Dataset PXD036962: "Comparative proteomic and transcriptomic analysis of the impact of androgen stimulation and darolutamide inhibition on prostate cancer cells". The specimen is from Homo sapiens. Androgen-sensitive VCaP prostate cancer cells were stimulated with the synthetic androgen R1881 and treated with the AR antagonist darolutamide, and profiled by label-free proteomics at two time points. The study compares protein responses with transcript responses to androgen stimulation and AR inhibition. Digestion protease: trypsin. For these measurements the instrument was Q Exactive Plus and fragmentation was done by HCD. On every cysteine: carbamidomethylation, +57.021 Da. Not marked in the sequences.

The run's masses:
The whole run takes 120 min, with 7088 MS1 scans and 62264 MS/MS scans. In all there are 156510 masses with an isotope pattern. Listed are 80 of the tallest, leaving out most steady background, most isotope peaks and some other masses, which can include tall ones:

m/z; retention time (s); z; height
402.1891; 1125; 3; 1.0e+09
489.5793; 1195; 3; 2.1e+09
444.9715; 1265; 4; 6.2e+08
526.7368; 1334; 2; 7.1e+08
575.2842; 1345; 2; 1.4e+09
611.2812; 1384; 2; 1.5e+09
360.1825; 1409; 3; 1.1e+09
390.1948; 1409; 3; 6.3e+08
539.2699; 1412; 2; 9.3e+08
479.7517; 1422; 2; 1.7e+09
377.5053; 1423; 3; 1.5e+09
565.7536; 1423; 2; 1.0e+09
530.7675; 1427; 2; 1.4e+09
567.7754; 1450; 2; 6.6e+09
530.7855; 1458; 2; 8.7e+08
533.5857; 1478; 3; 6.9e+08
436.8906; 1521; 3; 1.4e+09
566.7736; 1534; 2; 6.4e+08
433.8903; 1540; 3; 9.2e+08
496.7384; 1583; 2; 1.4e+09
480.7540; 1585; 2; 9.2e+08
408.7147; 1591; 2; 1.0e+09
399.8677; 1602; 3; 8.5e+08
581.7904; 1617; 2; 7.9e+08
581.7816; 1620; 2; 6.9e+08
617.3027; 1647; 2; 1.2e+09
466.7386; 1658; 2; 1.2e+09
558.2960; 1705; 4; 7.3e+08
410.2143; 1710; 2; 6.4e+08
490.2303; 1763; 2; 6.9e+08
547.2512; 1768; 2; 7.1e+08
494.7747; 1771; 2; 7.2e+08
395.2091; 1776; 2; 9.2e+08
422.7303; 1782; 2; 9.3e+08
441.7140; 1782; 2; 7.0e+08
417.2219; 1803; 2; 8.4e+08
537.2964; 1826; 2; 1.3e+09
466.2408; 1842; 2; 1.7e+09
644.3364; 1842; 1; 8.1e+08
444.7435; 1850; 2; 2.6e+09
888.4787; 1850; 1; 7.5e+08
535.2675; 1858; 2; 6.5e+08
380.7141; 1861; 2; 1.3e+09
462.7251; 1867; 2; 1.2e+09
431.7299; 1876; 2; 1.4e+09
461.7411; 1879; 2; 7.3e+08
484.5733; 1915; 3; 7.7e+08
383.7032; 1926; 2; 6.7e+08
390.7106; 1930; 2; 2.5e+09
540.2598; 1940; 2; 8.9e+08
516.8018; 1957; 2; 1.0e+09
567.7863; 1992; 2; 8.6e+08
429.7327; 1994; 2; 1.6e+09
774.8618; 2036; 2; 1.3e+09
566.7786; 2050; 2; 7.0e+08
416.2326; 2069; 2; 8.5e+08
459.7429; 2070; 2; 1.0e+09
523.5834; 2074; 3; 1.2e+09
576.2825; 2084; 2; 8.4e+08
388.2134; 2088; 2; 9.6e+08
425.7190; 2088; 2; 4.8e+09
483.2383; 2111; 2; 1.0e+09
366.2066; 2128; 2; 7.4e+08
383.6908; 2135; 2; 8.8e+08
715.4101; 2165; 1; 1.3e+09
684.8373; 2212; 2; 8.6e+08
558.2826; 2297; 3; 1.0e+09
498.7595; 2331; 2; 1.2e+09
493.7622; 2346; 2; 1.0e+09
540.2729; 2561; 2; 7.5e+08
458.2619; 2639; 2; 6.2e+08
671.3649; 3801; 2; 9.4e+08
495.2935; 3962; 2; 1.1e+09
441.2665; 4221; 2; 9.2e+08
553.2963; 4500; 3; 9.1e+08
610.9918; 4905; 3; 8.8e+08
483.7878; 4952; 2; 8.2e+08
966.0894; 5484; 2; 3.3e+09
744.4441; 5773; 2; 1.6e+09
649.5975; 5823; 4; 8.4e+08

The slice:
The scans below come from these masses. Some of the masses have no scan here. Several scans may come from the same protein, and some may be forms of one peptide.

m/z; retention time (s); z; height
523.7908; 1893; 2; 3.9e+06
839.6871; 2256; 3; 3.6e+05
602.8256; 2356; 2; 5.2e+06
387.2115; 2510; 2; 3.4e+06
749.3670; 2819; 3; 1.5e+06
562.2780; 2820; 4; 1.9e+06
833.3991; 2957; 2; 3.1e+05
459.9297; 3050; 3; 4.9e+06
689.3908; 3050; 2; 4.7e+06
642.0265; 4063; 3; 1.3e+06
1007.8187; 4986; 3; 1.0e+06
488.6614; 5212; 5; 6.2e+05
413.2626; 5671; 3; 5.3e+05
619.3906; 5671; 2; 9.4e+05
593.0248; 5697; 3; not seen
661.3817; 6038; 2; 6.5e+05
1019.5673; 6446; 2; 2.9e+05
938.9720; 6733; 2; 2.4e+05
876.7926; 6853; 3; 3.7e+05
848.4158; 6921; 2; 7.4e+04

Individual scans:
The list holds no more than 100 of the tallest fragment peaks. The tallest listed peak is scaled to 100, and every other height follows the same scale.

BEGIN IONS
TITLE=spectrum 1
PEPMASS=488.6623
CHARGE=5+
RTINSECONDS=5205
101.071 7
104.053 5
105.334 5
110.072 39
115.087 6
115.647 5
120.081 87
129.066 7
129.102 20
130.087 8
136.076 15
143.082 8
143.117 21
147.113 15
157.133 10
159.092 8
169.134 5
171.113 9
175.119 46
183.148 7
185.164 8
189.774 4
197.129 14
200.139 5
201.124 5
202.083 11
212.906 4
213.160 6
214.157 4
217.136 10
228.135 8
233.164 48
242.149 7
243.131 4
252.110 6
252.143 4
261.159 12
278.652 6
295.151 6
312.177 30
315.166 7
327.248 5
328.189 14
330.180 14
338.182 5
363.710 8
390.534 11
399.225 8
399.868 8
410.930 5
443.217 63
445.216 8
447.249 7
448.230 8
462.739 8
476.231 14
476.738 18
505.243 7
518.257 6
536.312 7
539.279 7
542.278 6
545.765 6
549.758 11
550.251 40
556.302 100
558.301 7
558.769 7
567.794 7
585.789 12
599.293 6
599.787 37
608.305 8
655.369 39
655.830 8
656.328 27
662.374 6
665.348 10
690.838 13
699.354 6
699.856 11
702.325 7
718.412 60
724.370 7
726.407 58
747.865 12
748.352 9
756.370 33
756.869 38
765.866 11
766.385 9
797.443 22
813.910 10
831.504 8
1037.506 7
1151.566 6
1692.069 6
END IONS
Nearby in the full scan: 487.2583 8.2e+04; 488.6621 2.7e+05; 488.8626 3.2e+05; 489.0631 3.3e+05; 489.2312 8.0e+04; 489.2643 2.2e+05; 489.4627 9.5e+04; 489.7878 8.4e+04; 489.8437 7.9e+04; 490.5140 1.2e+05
Peak annotations: 175.119 = y1, 312.177 = y2, 443.217 = y3, 556.302 = y4, 278.652 = y4²⁺, 655.369 = y5, 328.189 = y5²⁺, 726.407 = y6, 363.710 = y6²⁺, 797.443 = y7, 399.225 = y7²⁺, 662.374 = y12²⁺, 242.149 = b2, 558.769 = b9²⁺, 608.305 = b10²⁺, 295.151 = y2-NH3, 539.279 = y4-NH3, 447.249 = y8-NH3²⁺, 338.182 = b3-H2O, 702.325 = b6-NH3, 476.738 = b8-NH3²⁺, 549.758 = b9-H2O²⁺, 550.251 = b9-NH3²⁺, 599.293 = b10-H2O²⁺, 599.787 = b10-NH3²⁺, 655.830 = b11-H2O²⁺, 656.328 = b11-NH3²⁺, 699.354 = b12-H2O²⁺, 756.370 = b13-H2O²⁺, 756.869 = b13-NH3²⁺, 101.071 = a1, 214.157 = a2, 115.087 = AA-CO internal, 143.082 = AA internal, 143.117 = AV-CO internal, 171.113 = AV internal, 185.164 = VL-CO internal, 200.139 = IN-CO internal, 201.124 = LS internal, 202.083 = SN internal, 213.160 = VL internal, 228.135 = IN internal, 243.131 = EL internal, 252.110 = NH internal, 315.166 = LSN internal, 104.053 = imm. M, 110.072 = imm. H
ID: QINHPELHM(+15.99)VLSNLAAVLMHR, probability 99%
Protein: Tetratricopeptide repeat protein 19, mitochondrial (TTC19, Q6DKK2)

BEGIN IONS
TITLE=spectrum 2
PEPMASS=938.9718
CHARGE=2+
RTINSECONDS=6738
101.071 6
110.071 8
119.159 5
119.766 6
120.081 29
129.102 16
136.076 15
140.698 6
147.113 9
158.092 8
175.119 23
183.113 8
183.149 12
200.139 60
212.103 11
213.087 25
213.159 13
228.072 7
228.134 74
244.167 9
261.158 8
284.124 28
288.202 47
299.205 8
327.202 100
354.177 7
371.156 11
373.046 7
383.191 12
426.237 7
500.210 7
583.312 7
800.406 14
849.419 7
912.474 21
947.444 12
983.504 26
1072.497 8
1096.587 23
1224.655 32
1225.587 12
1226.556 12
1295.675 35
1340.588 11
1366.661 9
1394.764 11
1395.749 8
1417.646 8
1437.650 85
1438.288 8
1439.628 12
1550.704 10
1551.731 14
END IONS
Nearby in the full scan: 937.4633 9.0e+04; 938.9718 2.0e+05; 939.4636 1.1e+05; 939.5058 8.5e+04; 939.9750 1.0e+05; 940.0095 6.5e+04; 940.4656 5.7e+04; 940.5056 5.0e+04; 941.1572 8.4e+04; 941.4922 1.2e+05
Peak annotations: 175.119 = y1, 288.202 = y2, 800.406 = y6, 947.444 = y7, 1225.587 = y9, 1340.588 = y10, 1437.650 = y11, 1550.704 = y12, 228.134 = b2, 327.202 = b3, 158.092 = y1-NH3, 912.474 = b8-H2O, 200.139 = a2, 299.205 = a3, 213.087 = PD internal, 213.159 = LV internal, 120.081 = imm. F, 136.076 = imm. Y
ID: NLVLPDMFFSFYDLR, probability 99%
Protein: Epithelial splicing regulatory protein 2 (ESRP2, Q9H6T0)

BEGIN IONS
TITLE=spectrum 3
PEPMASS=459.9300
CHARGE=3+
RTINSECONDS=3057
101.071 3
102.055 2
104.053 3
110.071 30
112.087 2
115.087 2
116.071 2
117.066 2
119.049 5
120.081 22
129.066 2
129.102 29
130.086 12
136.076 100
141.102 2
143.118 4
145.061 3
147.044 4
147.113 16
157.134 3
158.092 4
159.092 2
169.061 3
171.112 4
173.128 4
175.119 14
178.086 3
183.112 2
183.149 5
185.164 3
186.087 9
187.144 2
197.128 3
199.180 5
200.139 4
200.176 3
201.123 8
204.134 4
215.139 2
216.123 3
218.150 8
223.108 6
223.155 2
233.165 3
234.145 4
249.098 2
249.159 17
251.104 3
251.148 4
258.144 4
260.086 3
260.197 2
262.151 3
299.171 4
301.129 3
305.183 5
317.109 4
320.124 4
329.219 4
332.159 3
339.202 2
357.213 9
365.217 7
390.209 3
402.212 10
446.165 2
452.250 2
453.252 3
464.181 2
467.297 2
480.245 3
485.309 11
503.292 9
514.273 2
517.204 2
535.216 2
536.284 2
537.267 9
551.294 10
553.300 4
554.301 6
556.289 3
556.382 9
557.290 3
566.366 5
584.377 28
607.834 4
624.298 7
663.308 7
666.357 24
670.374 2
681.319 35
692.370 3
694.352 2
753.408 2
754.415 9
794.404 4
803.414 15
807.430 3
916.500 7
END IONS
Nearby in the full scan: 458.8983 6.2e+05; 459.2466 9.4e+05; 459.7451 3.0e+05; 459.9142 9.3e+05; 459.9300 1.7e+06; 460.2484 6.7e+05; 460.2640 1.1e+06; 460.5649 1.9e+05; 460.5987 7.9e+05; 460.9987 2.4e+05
Peak annotations: 147.113 = y1, 218.150 = y2, 365.217 = y3, 183.112 = y3²⁺, 480.245 = y4, 537.267 = y5, 624.298 = y6, 681.319 = y7, 794.404 = y8, 329.219 = b3, 485.309 = b5, 584.377 = b6, 129.102 = y1-H2O, 130.086 = y1-NH3, 200.139 = y2-H2O, 201.123 = y2-NH3, 663.308 = y7-H2O, 332.159 = y7-H2O²⁺, 467.297 = b5-H2O, 566.366 = b6-H2O, 200.176 = a2, 556.382 = a6, 258.144 = TVG internal, 260.086 = SGD internal, 317.109 = GSGD internal, 320.124 = GDF internal, 357.213 = VTVG internal, 120.081 = imm. F
ID: KVTVGVIGSGDFAK, probability 99%
Protein: Metalloreductase STEAP2 (STEAP2, Q8NFT2)
Looks chimeric with: YSITFTGK [z=2] - 204.134 = y2, 251.104 = b2, 305.183 = y3, 452.250 = y4, 553.300 = y5, 753.408 = y7

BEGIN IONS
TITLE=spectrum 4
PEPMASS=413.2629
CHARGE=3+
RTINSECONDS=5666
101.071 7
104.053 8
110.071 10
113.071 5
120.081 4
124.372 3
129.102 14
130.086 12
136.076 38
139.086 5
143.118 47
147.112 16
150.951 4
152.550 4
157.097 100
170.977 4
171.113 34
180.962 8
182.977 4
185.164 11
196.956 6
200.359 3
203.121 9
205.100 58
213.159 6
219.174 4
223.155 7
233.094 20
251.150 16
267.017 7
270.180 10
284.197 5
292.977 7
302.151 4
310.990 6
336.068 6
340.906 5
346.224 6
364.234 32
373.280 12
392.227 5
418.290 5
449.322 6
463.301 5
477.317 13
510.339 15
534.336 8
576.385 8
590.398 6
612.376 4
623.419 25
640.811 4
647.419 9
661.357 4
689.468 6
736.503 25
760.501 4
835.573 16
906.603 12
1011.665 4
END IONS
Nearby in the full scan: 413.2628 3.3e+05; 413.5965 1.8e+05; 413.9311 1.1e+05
Peak annotations: 147.112 = y1, 373.280 = y3, 510.339 = y4, 623.419 = y5, 736.503 = y6, 835.573 = y7, 418.290 = y7²⁺, 906.603 = y8, 233.094 = b2, 129.102 = y1-H2O, 130.086 = y1-NH3, 205.100 = a2, 270.180 = VAV internal, 284.197 = AVI internal, 302.151 = MVA internal, 364.234 = ILH internal, 463.301 = VILH internal, 477.317 = ILHL internal, 104.053 = imm. M, 110.071 = imm. H
ID: TMVAVILHLLK, probability 99%
Protein: Epithelial splicing regulatory protein 2 (ESRP2, Q9H6T0)

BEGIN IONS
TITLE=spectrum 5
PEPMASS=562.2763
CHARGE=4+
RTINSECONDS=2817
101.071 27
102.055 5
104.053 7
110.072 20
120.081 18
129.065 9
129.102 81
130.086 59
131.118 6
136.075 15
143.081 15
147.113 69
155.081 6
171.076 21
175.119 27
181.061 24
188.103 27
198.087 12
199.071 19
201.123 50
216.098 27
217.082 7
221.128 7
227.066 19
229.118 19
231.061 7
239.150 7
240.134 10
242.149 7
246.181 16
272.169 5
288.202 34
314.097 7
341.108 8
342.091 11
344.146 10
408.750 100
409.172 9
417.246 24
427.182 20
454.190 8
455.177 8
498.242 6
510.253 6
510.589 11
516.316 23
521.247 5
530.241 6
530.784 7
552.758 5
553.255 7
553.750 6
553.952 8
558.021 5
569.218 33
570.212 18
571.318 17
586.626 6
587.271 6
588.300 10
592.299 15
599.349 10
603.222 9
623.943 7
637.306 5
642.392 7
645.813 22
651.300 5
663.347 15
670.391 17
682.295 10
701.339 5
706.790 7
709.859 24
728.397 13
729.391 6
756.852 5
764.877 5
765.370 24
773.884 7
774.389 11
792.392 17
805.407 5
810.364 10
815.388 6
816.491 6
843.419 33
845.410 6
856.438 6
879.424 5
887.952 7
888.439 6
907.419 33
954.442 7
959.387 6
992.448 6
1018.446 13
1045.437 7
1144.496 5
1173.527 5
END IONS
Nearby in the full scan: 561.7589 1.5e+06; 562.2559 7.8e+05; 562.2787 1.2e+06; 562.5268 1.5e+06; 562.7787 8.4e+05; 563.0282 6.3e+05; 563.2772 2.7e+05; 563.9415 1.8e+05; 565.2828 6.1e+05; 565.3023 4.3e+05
Peak annotations: 147.113 = y1, 246.181 = y2, 239.150 = y6³⁺, 816.491 = y7, 408.750 = y7²⁺, 530.784 = y9²⁺, 588.300 = y10²⁺, 645.813 = y11²⁺, 709.859 = y12²⁺, 773.884 = y13²⁺, 553.952 = y14³⁺, 887.952 = y15²⁺, 592.299 = y15³⁺, 129.102 = y1-H2O, 130.086 = y1-NH3, 637.306 = y11-NH3²⁺, 701.339 = y12-NH3²⁺, 764.877 = y13-H2O²⁺, 765.370 = y13-NH3²⁺, 879.424 = y15-NH3²⁺, 227.066 = b2-NH3, 341.108 = b3-H2O, 342.091 = b3-NH3, 454.190 = b4-H2O, 455.177 = b4-NH3, 569.218 = b5-H2O, 570.212 = b5-NH3, 682.295 = b6-H2O, 810.364 = b7-H2O, 706.790 = b12-H2O²⁺, 992.448 = b17-NH3²⁺, 101.071 = a1, 216.098 = a2, 558.021 = parent-NH3⁴⁺, 199.071 = DT-H2O internal, 201.123 = DI-CO internal, 217.082 = DT internal, 229.118 = DI internal, 231.061 = DD internal, 242.149 = LQ internal, 344.146 = DDI internal, 102.055 = imm. E, 774.389 = y13²⁺ M+1
ID: QDDIDLQKDDEDTREALVK, probability 99%
Protein: Telomeric repeat-binding factor 2-interacting protein 1 (TERF2IP, Q9NYB0)
Looks chimeric with: NTDEM(+15.99)VELR [z=2] - 175.119 = y1, 288.202 = y2, 417.246 = y3, 516.316 = y4, 663.347 = y5, 792.392 = y6, 907.419 = y7

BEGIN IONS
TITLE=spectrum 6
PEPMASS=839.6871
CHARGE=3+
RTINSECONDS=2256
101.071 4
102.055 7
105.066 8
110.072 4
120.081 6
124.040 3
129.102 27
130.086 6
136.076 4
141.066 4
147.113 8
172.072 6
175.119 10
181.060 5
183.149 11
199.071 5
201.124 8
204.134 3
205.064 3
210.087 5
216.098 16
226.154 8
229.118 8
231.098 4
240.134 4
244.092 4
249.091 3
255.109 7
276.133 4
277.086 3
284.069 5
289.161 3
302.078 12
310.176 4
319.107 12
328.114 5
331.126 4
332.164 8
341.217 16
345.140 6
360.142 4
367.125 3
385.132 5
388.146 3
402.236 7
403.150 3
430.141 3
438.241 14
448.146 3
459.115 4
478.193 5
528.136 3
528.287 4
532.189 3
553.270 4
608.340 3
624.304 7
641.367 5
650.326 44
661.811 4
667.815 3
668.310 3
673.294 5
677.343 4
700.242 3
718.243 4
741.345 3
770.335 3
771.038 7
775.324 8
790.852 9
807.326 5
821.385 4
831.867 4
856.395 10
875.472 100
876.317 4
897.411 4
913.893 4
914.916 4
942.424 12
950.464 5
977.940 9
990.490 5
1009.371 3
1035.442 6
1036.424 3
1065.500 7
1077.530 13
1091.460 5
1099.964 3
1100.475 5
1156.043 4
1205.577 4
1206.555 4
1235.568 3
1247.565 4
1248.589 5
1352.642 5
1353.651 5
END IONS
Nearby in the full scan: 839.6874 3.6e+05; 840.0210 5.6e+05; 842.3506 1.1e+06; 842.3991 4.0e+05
Peak annotations: 175.119 = y1, 553.270 = y4, 650.326 = y5, 875.472 = y7, 438.241 = y7²⁺, 990.490 = y8, 1077.530 = y9, 1205.577 = y10, 1352.642 = y11, 741.345 = y12²⁺, 856.395 = y14²⁺, 942.424 = y16²⁺, 977.940 = y17²⁺, 1035.442 = y18²⁺, 1099.964 = y19²⁺, 172.072 = b2, 319.107 = b3, 448.146 = b4, 667.815 = y11-H2O²⁺, 668.310 = y11-NH3²⁺, 1091.460 = y19-NH3²⁺, 255.109 = b3-CH4SO, 302.078 = b3-NH3, 430.141 = b4-H2O, 205.064 = GM(+15.99) internal, 216.098 = QS internal, 226.154 = PK internal, 231.098 = TE internal, 244.092 = DAG internal, 249.091 = M(+15.99)E-CO internal, 276.133 = FQ internal, 277.086 = M(+15.99)E internal, 331.126 = QSD internal, 345.140 = AGDT internal, 478.193 = FQSD internal, 101.071 = imm. Q, 102.055 = imm. E, 120.081 = imm. F, 136.076 = imm. Y, 1353.651 = y11 M+1
ID: NGM(+15.99)EDAGDTEEFQSDPKPSQYR, probability 99%
Protein: Synaptotagmin-like protein 2 (SYTL2, Q9HCH5)

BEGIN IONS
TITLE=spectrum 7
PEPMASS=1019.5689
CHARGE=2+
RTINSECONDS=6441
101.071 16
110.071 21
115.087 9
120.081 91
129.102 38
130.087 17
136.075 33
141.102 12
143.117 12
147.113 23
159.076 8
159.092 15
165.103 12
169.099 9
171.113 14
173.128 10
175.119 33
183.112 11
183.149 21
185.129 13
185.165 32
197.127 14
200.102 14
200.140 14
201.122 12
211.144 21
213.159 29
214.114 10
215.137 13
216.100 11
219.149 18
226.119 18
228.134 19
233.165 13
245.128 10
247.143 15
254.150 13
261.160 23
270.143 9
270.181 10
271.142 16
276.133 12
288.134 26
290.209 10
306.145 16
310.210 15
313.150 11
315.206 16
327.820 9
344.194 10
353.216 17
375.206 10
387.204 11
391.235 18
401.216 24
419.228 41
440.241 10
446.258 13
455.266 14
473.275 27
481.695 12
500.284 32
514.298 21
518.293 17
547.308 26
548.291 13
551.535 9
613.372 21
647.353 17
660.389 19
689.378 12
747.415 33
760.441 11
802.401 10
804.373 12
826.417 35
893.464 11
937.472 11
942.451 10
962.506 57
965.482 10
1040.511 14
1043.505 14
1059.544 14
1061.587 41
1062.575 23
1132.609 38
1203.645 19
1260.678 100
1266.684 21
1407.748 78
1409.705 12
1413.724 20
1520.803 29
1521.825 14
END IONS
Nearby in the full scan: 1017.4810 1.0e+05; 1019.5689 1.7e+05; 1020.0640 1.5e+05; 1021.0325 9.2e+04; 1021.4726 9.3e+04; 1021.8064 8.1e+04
Peak annotations: 147.113 = y1, 446.258 = y4, 547.308 = y5, 660.389 = y6, 747.415 = y7, 962.506 = y9, 1061.587 = y10, 1132.609 = y11, 1203.645 = y12, 1260.678 = y13, 1407.748 = y14, 1520.803 = y15, 213.159 = b2, 270.181 = b3, 518.293 = b5, 129.102 = y1-H2O, 130.087 = y1-NH3, 200.140 = y2-H2O, 201.122 = y2-NH3, 353.216 = b4-H2O, 500.284 = b5-H2O, 613.372 = b6-H2O, 760.441 = b7-H2O, 185.165 = a2, 143.117 = LG-CO internal, 159.076 = GT internal, 171.113 = LG internal, 185.129 = LA internal, 197.127 = LT-H2O internal, 200.102 = GAA internal, 215.137 = LT internal, 233.165 = FL-CO internal, 261.160 = FL internal, 276.133 = FGA internal, 288.134 = GTF-H2O internal, 306.145 = GTF internal, 419.228 = LGTF internal, 101.071 = imm. Q, 120.081 = imm. F
ID: VLGTFLFGAAVSQSLTDLAK, probability 99%
Protein: Phospholipid phosphatase 2 (PLPP2, O43688)

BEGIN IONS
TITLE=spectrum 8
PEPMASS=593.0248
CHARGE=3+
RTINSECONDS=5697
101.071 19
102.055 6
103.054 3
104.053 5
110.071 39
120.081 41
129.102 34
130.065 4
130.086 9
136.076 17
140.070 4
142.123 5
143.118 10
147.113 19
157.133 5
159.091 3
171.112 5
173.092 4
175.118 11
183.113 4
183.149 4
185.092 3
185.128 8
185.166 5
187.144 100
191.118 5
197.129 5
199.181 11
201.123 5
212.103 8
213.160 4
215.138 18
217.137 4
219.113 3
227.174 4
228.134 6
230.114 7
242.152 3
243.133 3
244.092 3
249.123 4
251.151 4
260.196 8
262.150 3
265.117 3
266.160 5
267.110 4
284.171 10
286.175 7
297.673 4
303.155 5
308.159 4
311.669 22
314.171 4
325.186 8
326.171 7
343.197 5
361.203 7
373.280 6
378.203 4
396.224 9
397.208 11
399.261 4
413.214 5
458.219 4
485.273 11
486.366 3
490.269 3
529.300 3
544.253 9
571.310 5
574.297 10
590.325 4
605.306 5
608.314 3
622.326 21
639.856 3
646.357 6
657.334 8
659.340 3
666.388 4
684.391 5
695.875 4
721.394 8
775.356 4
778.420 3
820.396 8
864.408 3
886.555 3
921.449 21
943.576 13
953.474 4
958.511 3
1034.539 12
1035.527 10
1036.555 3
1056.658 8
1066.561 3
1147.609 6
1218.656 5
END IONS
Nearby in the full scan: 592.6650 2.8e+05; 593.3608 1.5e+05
Peak annotations: 147.113 = y1, 260.196 = y2, 373.280 = y3, 187.144 = y3²⁺, 486.366 = y4, 886.555 = y8, 943.576 = y9, 1056.658 = y10, 485.273 = b5, 622.326 = b6, 311.669 = b6²⁺, 721.394 = b7, 361.203 = b7²⁺, 646.357 = b13²⁺, 129.102 = y1-H2O, 130.086 = y1-NH3, 605.306 = b6-NH3, 303.155 = b6-NH3²⁺, 242.152 = GAL internal, 244.092 = DGA internal, 314.171 = LAE internal, 102.055 = imm. E, 110.071 = imm. H
ID: KDGALHVIGSLAEILLK, probability 99%
Protein: Importin-8 (IPO8, O15397)

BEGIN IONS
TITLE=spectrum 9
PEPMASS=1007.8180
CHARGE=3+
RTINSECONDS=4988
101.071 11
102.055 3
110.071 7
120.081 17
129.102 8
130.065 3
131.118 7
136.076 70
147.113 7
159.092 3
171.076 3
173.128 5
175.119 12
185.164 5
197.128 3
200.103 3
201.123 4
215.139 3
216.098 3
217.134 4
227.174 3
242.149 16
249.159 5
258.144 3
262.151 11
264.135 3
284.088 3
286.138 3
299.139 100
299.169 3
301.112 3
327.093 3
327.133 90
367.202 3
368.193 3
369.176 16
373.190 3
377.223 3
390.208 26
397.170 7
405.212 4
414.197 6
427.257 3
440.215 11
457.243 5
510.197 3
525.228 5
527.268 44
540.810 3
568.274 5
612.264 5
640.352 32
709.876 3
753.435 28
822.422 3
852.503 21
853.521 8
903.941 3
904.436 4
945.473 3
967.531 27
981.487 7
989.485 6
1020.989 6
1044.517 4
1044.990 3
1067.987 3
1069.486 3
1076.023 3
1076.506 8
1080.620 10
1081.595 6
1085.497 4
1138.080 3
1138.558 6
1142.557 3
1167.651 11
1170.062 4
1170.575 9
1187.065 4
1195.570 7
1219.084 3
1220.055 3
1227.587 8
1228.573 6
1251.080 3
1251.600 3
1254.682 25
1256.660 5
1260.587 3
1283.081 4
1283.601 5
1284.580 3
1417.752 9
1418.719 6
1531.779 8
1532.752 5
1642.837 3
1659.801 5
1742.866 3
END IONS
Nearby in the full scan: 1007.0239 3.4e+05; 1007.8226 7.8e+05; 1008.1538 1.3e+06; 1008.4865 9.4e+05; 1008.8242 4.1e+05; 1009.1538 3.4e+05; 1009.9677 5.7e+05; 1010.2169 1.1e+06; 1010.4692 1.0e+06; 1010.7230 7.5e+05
Peak annotations: 175.119 = y1, 262.151 = y2, 390.208 = y3, 527.268 = y4, 264.135 = y4²⁺, 640.352 = y5, 753.435 = y6, 377.223 = y6²⁺, 852.503 = y7, 967.531 = y8, 1080.620 = y9, 540.810 = y9²⁺, 1167.651 = y10, 1254.682 = y11, 1417.752 = y12, 1531.779 = y13, 903.941 = y15²⁺, 1020.989 = y17²⁺, 1170.062 = y20²⁺, 1227.587 = y21²⁺, 327.133 = b2, 440.215 = b3, 568.274 = b4, 1076.023 = y18-H2O²⁺, 1076.506 = y18-NH3²⁺, 1138.080 = y20-CH4SO²⁺, 1219.084 = y21-NH3²⁺, 299.139 = a2, 173.128 = SI-CO internal, 201.123 = SI internal, 216.098 = QS internal, 227.174 = LL internal, 242.149 = IQ internal, 286.138 = N(+0.98)GI internal, 299.169 = GIQ internal, 301.112 = QN(+0.98)G internal, 405.212 = YIQ internal, 414.197 = IQN(+0.98)G internal, 510.197 = QSFM(+15.99) internal, 101.071 = imm. Q, 110.071 = imm. H, 120.081 = imm. F, 136.076 = imm. Y, 904.436 = y15²⁺ M+1
ID: YYIQN(+0.98)GIQSFM(+15.99)QNYSSIDVLLHQSR, probability 75% / YYIQNGIQ(+0.98)SFM(+15.99)QNYSSIDVLLHQSR, probability 20%
Too few site-determining ions to place the modification firmly.
Protein: DNA-dependent protein kinase catalytic subunit (PRKDC, P78527)

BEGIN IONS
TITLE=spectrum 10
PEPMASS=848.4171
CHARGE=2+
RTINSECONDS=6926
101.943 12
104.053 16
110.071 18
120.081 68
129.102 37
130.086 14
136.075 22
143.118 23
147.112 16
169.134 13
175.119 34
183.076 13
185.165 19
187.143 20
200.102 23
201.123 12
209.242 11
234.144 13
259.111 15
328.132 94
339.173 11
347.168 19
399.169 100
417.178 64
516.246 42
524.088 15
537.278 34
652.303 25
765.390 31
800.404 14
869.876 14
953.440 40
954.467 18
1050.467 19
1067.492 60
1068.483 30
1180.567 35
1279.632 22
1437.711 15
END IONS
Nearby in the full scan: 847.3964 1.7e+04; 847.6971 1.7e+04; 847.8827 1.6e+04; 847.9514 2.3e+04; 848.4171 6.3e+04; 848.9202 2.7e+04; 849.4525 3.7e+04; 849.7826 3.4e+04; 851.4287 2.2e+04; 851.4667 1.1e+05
Peak annotations: 175.119 = y1, 537.278 = y4, 652.303 = y5, 765.390 = y6, 953.440 = y8, 1067.492 = y9, 1180.567 = y10, 1279.632 = y11, 1437.711 = y13, 259.111 = b2, 417.178 = b4, 516.246 = b5, 800.404 = b8, 1050.467 = y9-NH3, 328.132 = b3-H2O, 399.169 = b4-H2O, 104.053 = imm. M, 120.081 = imm. F
ID: (+27.99)-MVSAVLNGMLDQSFR, probability 85% / anything else, probability 15%
Protein: DNA-dependent protein kinase catalytic subunit (PRKDC, P78527)

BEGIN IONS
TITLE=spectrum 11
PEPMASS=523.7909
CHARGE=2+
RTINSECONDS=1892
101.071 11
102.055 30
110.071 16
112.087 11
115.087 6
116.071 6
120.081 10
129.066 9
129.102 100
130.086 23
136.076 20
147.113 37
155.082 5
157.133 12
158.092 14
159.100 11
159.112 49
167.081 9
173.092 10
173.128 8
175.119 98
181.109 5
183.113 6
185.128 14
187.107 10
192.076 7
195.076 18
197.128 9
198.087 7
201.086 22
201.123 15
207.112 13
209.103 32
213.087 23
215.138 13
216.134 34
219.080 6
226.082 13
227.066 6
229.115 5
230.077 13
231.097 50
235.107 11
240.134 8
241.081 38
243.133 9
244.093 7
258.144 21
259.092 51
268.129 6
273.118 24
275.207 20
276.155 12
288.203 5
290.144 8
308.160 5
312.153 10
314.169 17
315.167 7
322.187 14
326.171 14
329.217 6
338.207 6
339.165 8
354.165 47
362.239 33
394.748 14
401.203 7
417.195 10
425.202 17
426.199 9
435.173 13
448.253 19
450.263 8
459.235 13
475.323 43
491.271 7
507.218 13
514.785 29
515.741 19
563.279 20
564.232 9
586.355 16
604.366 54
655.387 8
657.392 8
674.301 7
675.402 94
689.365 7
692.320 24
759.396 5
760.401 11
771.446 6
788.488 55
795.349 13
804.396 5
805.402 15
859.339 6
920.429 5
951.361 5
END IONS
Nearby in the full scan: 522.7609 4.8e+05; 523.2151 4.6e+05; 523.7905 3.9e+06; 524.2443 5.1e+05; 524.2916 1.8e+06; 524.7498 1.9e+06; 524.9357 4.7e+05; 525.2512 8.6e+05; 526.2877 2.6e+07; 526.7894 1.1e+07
Peak annotations: 147.113 = y1, 275.207 = y2, 362.239 = y3, 475.323 = y4, 604.366 = y5, 675.402 = y6, 338.207 = y6²⁺, 788.488 = y7, 394.748 = y7²⁺, 259.092 = b2, 129.102 = y1-H2O, 130.086 = y1-NH3, 586.355 = y5-H2O, 657.392 = y6-H2O, 450.263 = y8-H2O²⁺, 241.081 = b2-H2O, 354.165 = b3-H2O, 425.202 = b4-H2O, 102.055 = a1, 231.097 = a2, 514.785 = parent-H2O²⁺, 314.169 = ELA internal, 329.217 = LSK internal, 401.203 = AELS internal
ID: EELAELSKK, probability 99%
Protein: Tetratricopeptide repeat protein 19, mitochondrial (TTC19, Q6DKK2)
Looks chimeric with: QDIEDSVSR [z=2] - 175.119 = y1, 244.093 = b2, 448.253 = y4, 563.279 = y5, 692.320 = y6, 805.402 = y7, 920.429 = y8

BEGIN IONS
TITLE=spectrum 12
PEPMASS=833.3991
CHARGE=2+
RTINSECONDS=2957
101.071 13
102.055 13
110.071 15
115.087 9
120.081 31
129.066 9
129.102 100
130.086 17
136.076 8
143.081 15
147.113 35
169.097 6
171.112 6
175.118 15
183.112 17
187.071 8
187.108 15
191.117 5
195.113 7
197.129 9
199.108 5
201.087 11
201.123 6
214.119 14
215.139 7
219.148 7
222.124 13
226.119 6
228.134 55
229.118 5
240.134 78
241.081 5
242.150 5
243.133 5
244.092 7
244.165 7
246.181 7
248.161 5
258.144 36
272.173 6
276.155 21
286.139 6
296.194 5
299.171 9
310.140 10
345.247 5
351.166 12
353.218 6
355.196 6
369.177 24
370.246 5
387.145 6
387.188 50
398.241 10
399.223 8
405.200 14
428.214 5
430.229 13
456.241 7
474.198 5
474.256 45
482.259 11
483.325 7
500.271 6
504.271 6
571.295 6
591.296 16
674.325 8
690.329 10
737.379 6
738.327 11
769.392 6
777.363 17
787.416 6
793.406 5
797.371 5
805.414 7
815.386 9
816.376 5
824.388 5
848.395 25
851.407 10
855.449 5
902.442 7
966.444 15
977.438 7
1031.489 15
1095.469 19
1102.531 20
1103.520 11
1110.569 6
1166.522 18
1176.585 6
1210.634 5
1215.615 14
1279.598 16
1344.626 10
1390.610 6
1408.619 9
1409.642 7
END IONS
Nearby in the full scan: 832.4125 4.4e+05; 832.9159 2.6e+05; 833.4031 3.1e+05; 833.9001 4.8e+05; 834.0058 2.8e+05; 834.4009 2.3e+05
Peak annotations: 147.113 = y1, 276.155 = y2, 405.200 = y3, 504.271 = y4, 591.296 = y5, 738.327 = y6, 851.407 = y7, 966.444 = y8, 1095.469 = y9, 1166.522 = y10, 1279.598 = y11, 258.144 = b2, 387.188 = b3, 500.271 = b4, 815.386 = b7, 129.102 = y1-H2O, 130.086 = y1-NH3, 787.416 = y7-CH4SO, 902.442 = y8-CH4SO, 1031.489 = y9-CH4SO, 1102.531 = y10-CH4SO, 1215.615 = y11-CH4SO, 240.134 = b2-H2O, 369.177 = b3-H2O, 482.259 = b4-H2O, 797.371 = b7-H2O, 102.055 = a1, 824.388 = parent-H2O²⁺
ID: EKELAEDIM(+15.99)SVEEK, probability 99%
Protein: Tetratricopeptide repeat protein 19, mitochondrial (TTC19, Q6DKK2)

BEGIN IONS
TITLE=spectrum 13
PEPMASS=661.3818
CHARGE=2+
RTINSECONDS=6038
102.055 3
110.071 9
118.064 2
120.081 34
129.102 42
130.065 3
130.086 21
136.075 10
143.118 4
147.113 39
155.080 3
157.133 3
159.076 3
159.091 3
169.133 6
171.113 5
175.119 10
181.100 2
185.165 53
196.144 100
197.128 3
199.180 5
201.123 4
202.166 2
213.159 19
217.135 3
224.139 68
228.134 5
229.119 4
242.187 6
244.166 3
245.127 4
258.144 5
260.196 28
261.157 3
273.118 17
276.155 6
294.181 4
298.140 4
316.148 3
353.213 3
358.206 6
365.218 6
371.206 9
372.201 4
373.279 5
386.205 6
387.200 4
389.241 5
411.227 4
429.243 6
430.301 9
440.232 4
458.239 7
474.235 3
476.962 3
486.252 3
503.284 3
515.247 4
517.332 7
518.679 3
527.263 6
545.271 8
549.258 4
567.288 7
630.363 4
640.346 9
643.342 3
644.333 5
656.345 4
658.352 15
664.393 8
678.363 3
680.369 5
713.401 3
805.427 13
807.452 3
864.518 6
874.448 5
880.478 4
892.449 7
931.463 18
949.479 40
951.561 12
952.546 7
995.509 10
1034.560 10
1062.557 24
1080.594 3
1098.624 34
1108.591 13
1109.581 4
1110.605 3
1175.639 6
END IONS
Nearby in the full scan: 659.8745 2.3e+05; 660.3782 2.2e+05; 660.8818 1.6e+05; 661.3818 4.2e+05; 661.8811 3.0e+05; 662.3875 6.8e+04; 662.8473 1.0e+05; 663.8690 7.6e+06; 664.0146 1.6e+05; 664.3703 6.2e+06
Peak annotations: none made
ID: unassigned

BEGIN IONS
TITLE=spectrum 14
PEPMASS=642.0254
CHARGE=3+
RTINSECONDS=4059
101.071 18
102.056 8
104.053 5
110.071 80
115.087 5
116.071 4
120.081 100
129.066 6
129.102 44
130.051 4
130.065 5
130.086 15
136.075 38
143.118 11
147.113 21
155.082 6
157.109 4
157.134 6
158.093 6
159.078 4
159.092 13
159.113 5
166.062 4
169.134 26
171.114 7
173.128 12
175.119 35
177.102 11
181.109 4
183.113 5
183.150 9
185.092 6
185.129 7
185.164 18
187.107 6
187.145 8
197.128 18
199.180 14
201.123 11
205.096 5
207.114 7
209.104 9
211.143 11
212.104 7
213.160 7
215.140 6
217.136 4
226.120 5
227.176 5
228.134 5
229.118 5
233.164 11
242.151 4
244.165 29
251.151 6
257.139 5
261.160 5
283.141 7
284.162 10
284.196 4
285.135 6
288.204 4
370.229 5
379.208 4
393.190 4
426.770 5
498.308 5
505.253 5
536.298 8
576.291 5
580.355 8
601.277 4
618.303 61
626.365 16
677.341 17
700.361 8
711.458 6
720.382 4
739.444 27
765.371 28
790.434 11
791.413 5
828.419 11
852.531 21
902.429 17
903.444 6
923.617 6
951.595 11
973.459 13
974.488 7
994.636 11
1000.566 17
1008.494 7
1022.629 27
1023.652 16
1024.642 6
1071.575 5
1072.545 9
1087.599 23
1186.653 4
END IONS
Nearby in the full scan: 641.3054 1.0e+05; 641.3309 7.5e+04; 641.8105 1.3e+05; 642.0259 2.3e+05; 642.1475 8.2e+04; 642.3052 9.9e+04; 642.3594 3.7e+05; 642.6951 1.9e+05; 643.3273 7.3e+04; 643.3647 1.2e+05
Peak annotations: 175.119 = y1, 618.303 = y5, 765.371 = y6, 902.429 = y7, 973.459 = y8, 1072.545 = y9, 498.308 = b4, 626.365 = b5, 739.444 = b6, 370.229 = b6²⁺, 852.531 = b7, 426.770 = b7²⁺, 951.595 = b8, 1022.629 = b9, 580.355 = b10²⁺, 157.109 = y1-H2O, 158.093 = y1-NH3, 601.277 = y5-NH3, 120.081 = b2-NH3²⁺, 994.636 = a9, 284.196 = IVA internal, 101.071 = imm. Q, 102.056 = imm. E, 104.053 = imm. M, 110.071 = imm. H
ID: RVLEQLIVAHFPMQSR, probability 99%
Protein: DNA-dependent protein kinase catalytic subunit (PRKDC, P78527)

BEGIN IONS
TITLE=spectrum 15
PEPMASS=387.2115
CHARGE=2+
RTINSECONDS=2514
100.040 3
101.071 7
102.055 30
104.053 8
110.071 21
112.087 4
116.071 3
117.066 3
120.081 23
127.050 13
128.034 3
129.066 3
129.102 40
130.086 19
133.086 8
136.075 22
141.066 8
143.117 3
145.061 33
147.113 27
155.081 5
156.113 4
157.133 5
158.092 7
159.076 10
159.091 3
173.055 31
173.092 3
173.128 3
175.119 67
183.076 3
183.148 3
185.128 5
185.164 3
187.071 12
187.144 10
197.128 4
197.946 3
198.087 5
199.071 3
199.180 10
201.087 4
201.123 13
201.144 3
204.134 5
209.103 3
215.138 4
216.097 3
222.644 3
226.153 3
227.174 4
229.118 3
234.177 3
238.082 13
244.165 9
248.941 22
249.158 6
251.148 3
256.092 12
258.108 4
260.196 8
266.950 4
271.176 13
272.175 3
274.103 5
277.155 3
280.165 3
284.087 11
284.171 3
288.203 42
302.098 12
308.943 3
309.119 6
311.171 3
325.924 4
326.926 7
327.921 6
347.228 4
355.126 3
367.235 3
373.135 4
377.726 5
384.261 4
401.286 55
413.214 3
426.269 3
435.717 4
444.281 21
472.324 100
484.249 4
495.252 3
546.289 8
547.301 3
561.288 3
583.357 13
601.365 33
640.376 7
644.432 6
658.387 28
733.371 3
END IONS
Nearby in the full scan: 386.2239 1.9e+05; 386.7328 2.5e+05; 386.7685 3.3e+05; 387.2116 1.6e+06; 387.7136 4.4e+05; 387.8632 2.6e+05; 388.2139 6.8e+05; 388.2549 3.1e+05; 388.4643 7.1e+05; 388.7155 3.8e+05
Peak annotations: 175.119 = y1, 288.203 = y2, 401.286 = y3, 472.324 = y4, 601.365 = y5, 658.387 = y6, 173.055 = b2, 302.098 = b3, 373.135 = b4, 158.092 = y1-NH3, 271.176 = y2-NH3, 384.261 = y3-NH3, 583.357 = y5-H2O, 640.376 = y6-H2O, 284.087 = b3-H2O, 355.126 = b4-H2O, 145.061 = a2, 274.103 = a3, 157.133 = AL-CO internal, 159.076 = GE-CO internal, 173.092 = EA-CO internal, 183.076 = EA-H2O internal, 185.128 = AL internal, 187.071 = GE internal, 199.180 = LI-CO internal, 201.087 = EA internal, 227.174 = LI internal, 258.108 = GEA internal, 102.055 = imm. E, 112.087 = imm. R-NH3
ID: N(+0.98)GEALIR, probability 99%
Protein: Epithelial splicing regulatory protein 2 (ESRP2, Q9H6T0)

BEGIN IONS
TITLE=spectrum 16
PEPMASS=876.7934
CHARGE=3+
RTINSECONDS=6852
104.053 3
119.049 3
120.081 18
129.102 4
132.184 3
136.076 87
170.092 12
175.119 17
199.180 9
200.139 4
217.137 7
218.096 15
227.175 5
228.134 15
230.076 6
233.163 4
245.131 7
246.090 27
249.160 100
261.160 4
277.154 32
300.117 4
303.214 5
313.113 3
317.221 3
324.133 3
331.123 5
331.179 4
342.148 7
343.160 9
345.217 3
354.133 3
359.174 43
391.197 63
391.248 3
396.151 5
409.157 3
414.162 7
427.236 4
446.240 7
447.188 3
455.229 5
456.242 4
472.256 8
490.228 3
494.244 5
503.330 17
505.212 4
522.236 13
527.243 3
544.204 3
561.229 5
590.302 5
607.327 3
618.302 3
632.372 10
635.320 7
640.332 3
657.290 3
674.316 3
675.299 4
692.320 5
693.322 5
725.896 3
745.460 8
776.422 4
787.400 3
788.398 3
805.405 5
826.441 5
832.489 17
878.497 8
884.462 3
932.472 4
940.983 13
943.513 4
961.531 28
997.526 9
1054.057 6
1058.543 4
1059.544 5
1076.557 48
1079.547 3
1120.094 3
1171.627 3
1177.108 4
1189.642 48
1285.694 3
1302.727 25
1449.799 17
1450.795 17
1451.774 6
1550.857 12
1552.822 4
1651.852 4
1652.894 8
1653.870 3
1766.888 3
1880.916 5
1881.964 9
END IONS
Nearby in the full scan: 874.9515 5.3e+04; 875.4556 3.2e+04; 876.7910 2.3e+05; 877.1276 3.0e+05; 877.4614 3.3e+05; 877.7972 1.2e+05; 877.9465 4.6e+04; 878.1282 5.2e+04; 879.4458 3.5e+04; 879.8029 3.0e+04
Peak annotations: 175.119 = y1, 303.214 = y2, 503.330 = y4, 632.372 = y5, 745.460 = y6, 832.489 = y7, 961.531 = y8, 1076.557 = y9, 1189.642 = y10, 1302.727 = y11, 1449.799 = y12, 1550.857 = y13, 826.441 = y14²⁺, 940.983 = y16²⁺, 997.526 = y17²⁺, 1054.057 = y18²⁺, 277.154 = b2, 391.197 = b3, 522.236 = b4, 635.320 = b5, 1552.822 = b13, 200.139 = y3-NH3²⁺, 943.513 = y8-H2O, 1058.543 = y9-H2O, 1171.627 = y10-H2O, 1285.694 = y11-NH3, 932.472 = y16-NH3²⁺, 505.212 = b4-NH3, 618.302 = b5-NH3, 249.160 = a2, 494.244 = a4, 607.327 = a5, 199.180 = LI-CO internal, 217.137 = ML-CO internal, 218.096 = NM-CO internal, 227.175 = LI internal, 228.134 = IN internal, 230.076 = ND internal, 233.163 = FL-CO internal, 245.131 = ML internal, 246.090 = NM internal, 261.160 = FL internal, 313.113 = NDT-H2O internal, 331.123 = NDT internal, 343.160 = IND internal, 359.174 = INM internal, 456.242 = LIND internal, 472.256 = INML internal, 104.053 = imm. M, 120.081 = imm. F, 136.076 = imm. Y, 1059.544 = y9-H2O M+1, 1450.795 = y12 M+1
ID: YINMLINDTTFLLDESLESLKR, probability 99%
Protein: Ubiquitin conjugation factor E4 B (UBE4B, O95155)

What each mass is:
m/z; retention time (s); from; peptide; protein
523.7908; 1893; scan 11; EELAELSKK; TTC19
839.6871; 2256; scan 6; NGM(+15.99)EDAGDTEEFQSDPKPSQYR; SYTL2
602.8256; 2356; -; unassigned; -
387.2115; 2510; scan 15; N(+0.98)GEALIR; ESRP2
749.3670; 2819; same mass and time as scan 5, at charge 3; QDDIDLQKDDEDTREALVK; TERF2IP
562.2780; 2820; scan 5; QDDIDLQKDDEDTREALVK; TERF2IP
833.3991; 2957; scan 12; EKELAEDIM(+15.99)SVEEK; TTC19
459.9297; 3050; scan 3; KVTVGVIGSGDFAK; STEAP2
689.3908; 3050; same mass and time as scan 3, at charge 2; KVTVGVIGSGDFAK; STEAP2
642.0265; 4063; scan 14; RVLEQLIVAHFPMQSR; PRKDC
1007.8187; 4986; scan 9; YYIQN(+0.98)GIQSFM(+15.99)QNYSSIDVLLHQSR (site uncertain); PRKDC
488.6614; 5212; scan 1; QINHPELHM(+15.99)VLSNLAAVLMHR; TTC19
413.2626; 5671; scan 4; TMVAVILHLLK; ESRP2
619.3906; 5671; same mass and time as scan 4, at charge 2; TMVAVILHLLK; ESRP2
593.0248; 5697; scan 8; KDGALHVIGSLAEILLK; IPO8
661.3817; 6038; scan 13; unassigned; -
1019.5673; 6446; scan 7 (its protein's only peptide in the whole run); VLGTFLFGAAVSQSLTDLAK; PLPP2 (rests on one peptide)
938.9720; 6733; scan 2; NLVLPDMFFSFYDLR; ESRP2
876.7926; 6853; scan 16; YINMLINDTTFLLDESLESLKR; UBE4B
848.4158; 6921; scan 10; (+27.99)-MVSAVLNGMLDQSFR; PRKDC

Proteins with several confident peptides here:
- Scans 1, 11 and 12: 3 peptides of Tetratricopeptide repeat protein 19, mitochondrial (TTC19, Q6DKK2). These scans cover residues 216-229, 311-331 and 362-370 of its 380 residues.
- Scans 2, 4 and 15: 3 peptides of Epithelial splicing regulatory protein 2 (ESRP2, Q9H6T0). These scans cover residues 148-162, 205-215 and 298-304 of its 727 residues.
- Scans 9, 10 and 14: 3 peptides of DNA-dependent protein kinase catalytic subunit (PRKDC, P78527). These scans cover residues 1592-1606, 1712-1727 and 3101-3125 of its 4128 residues.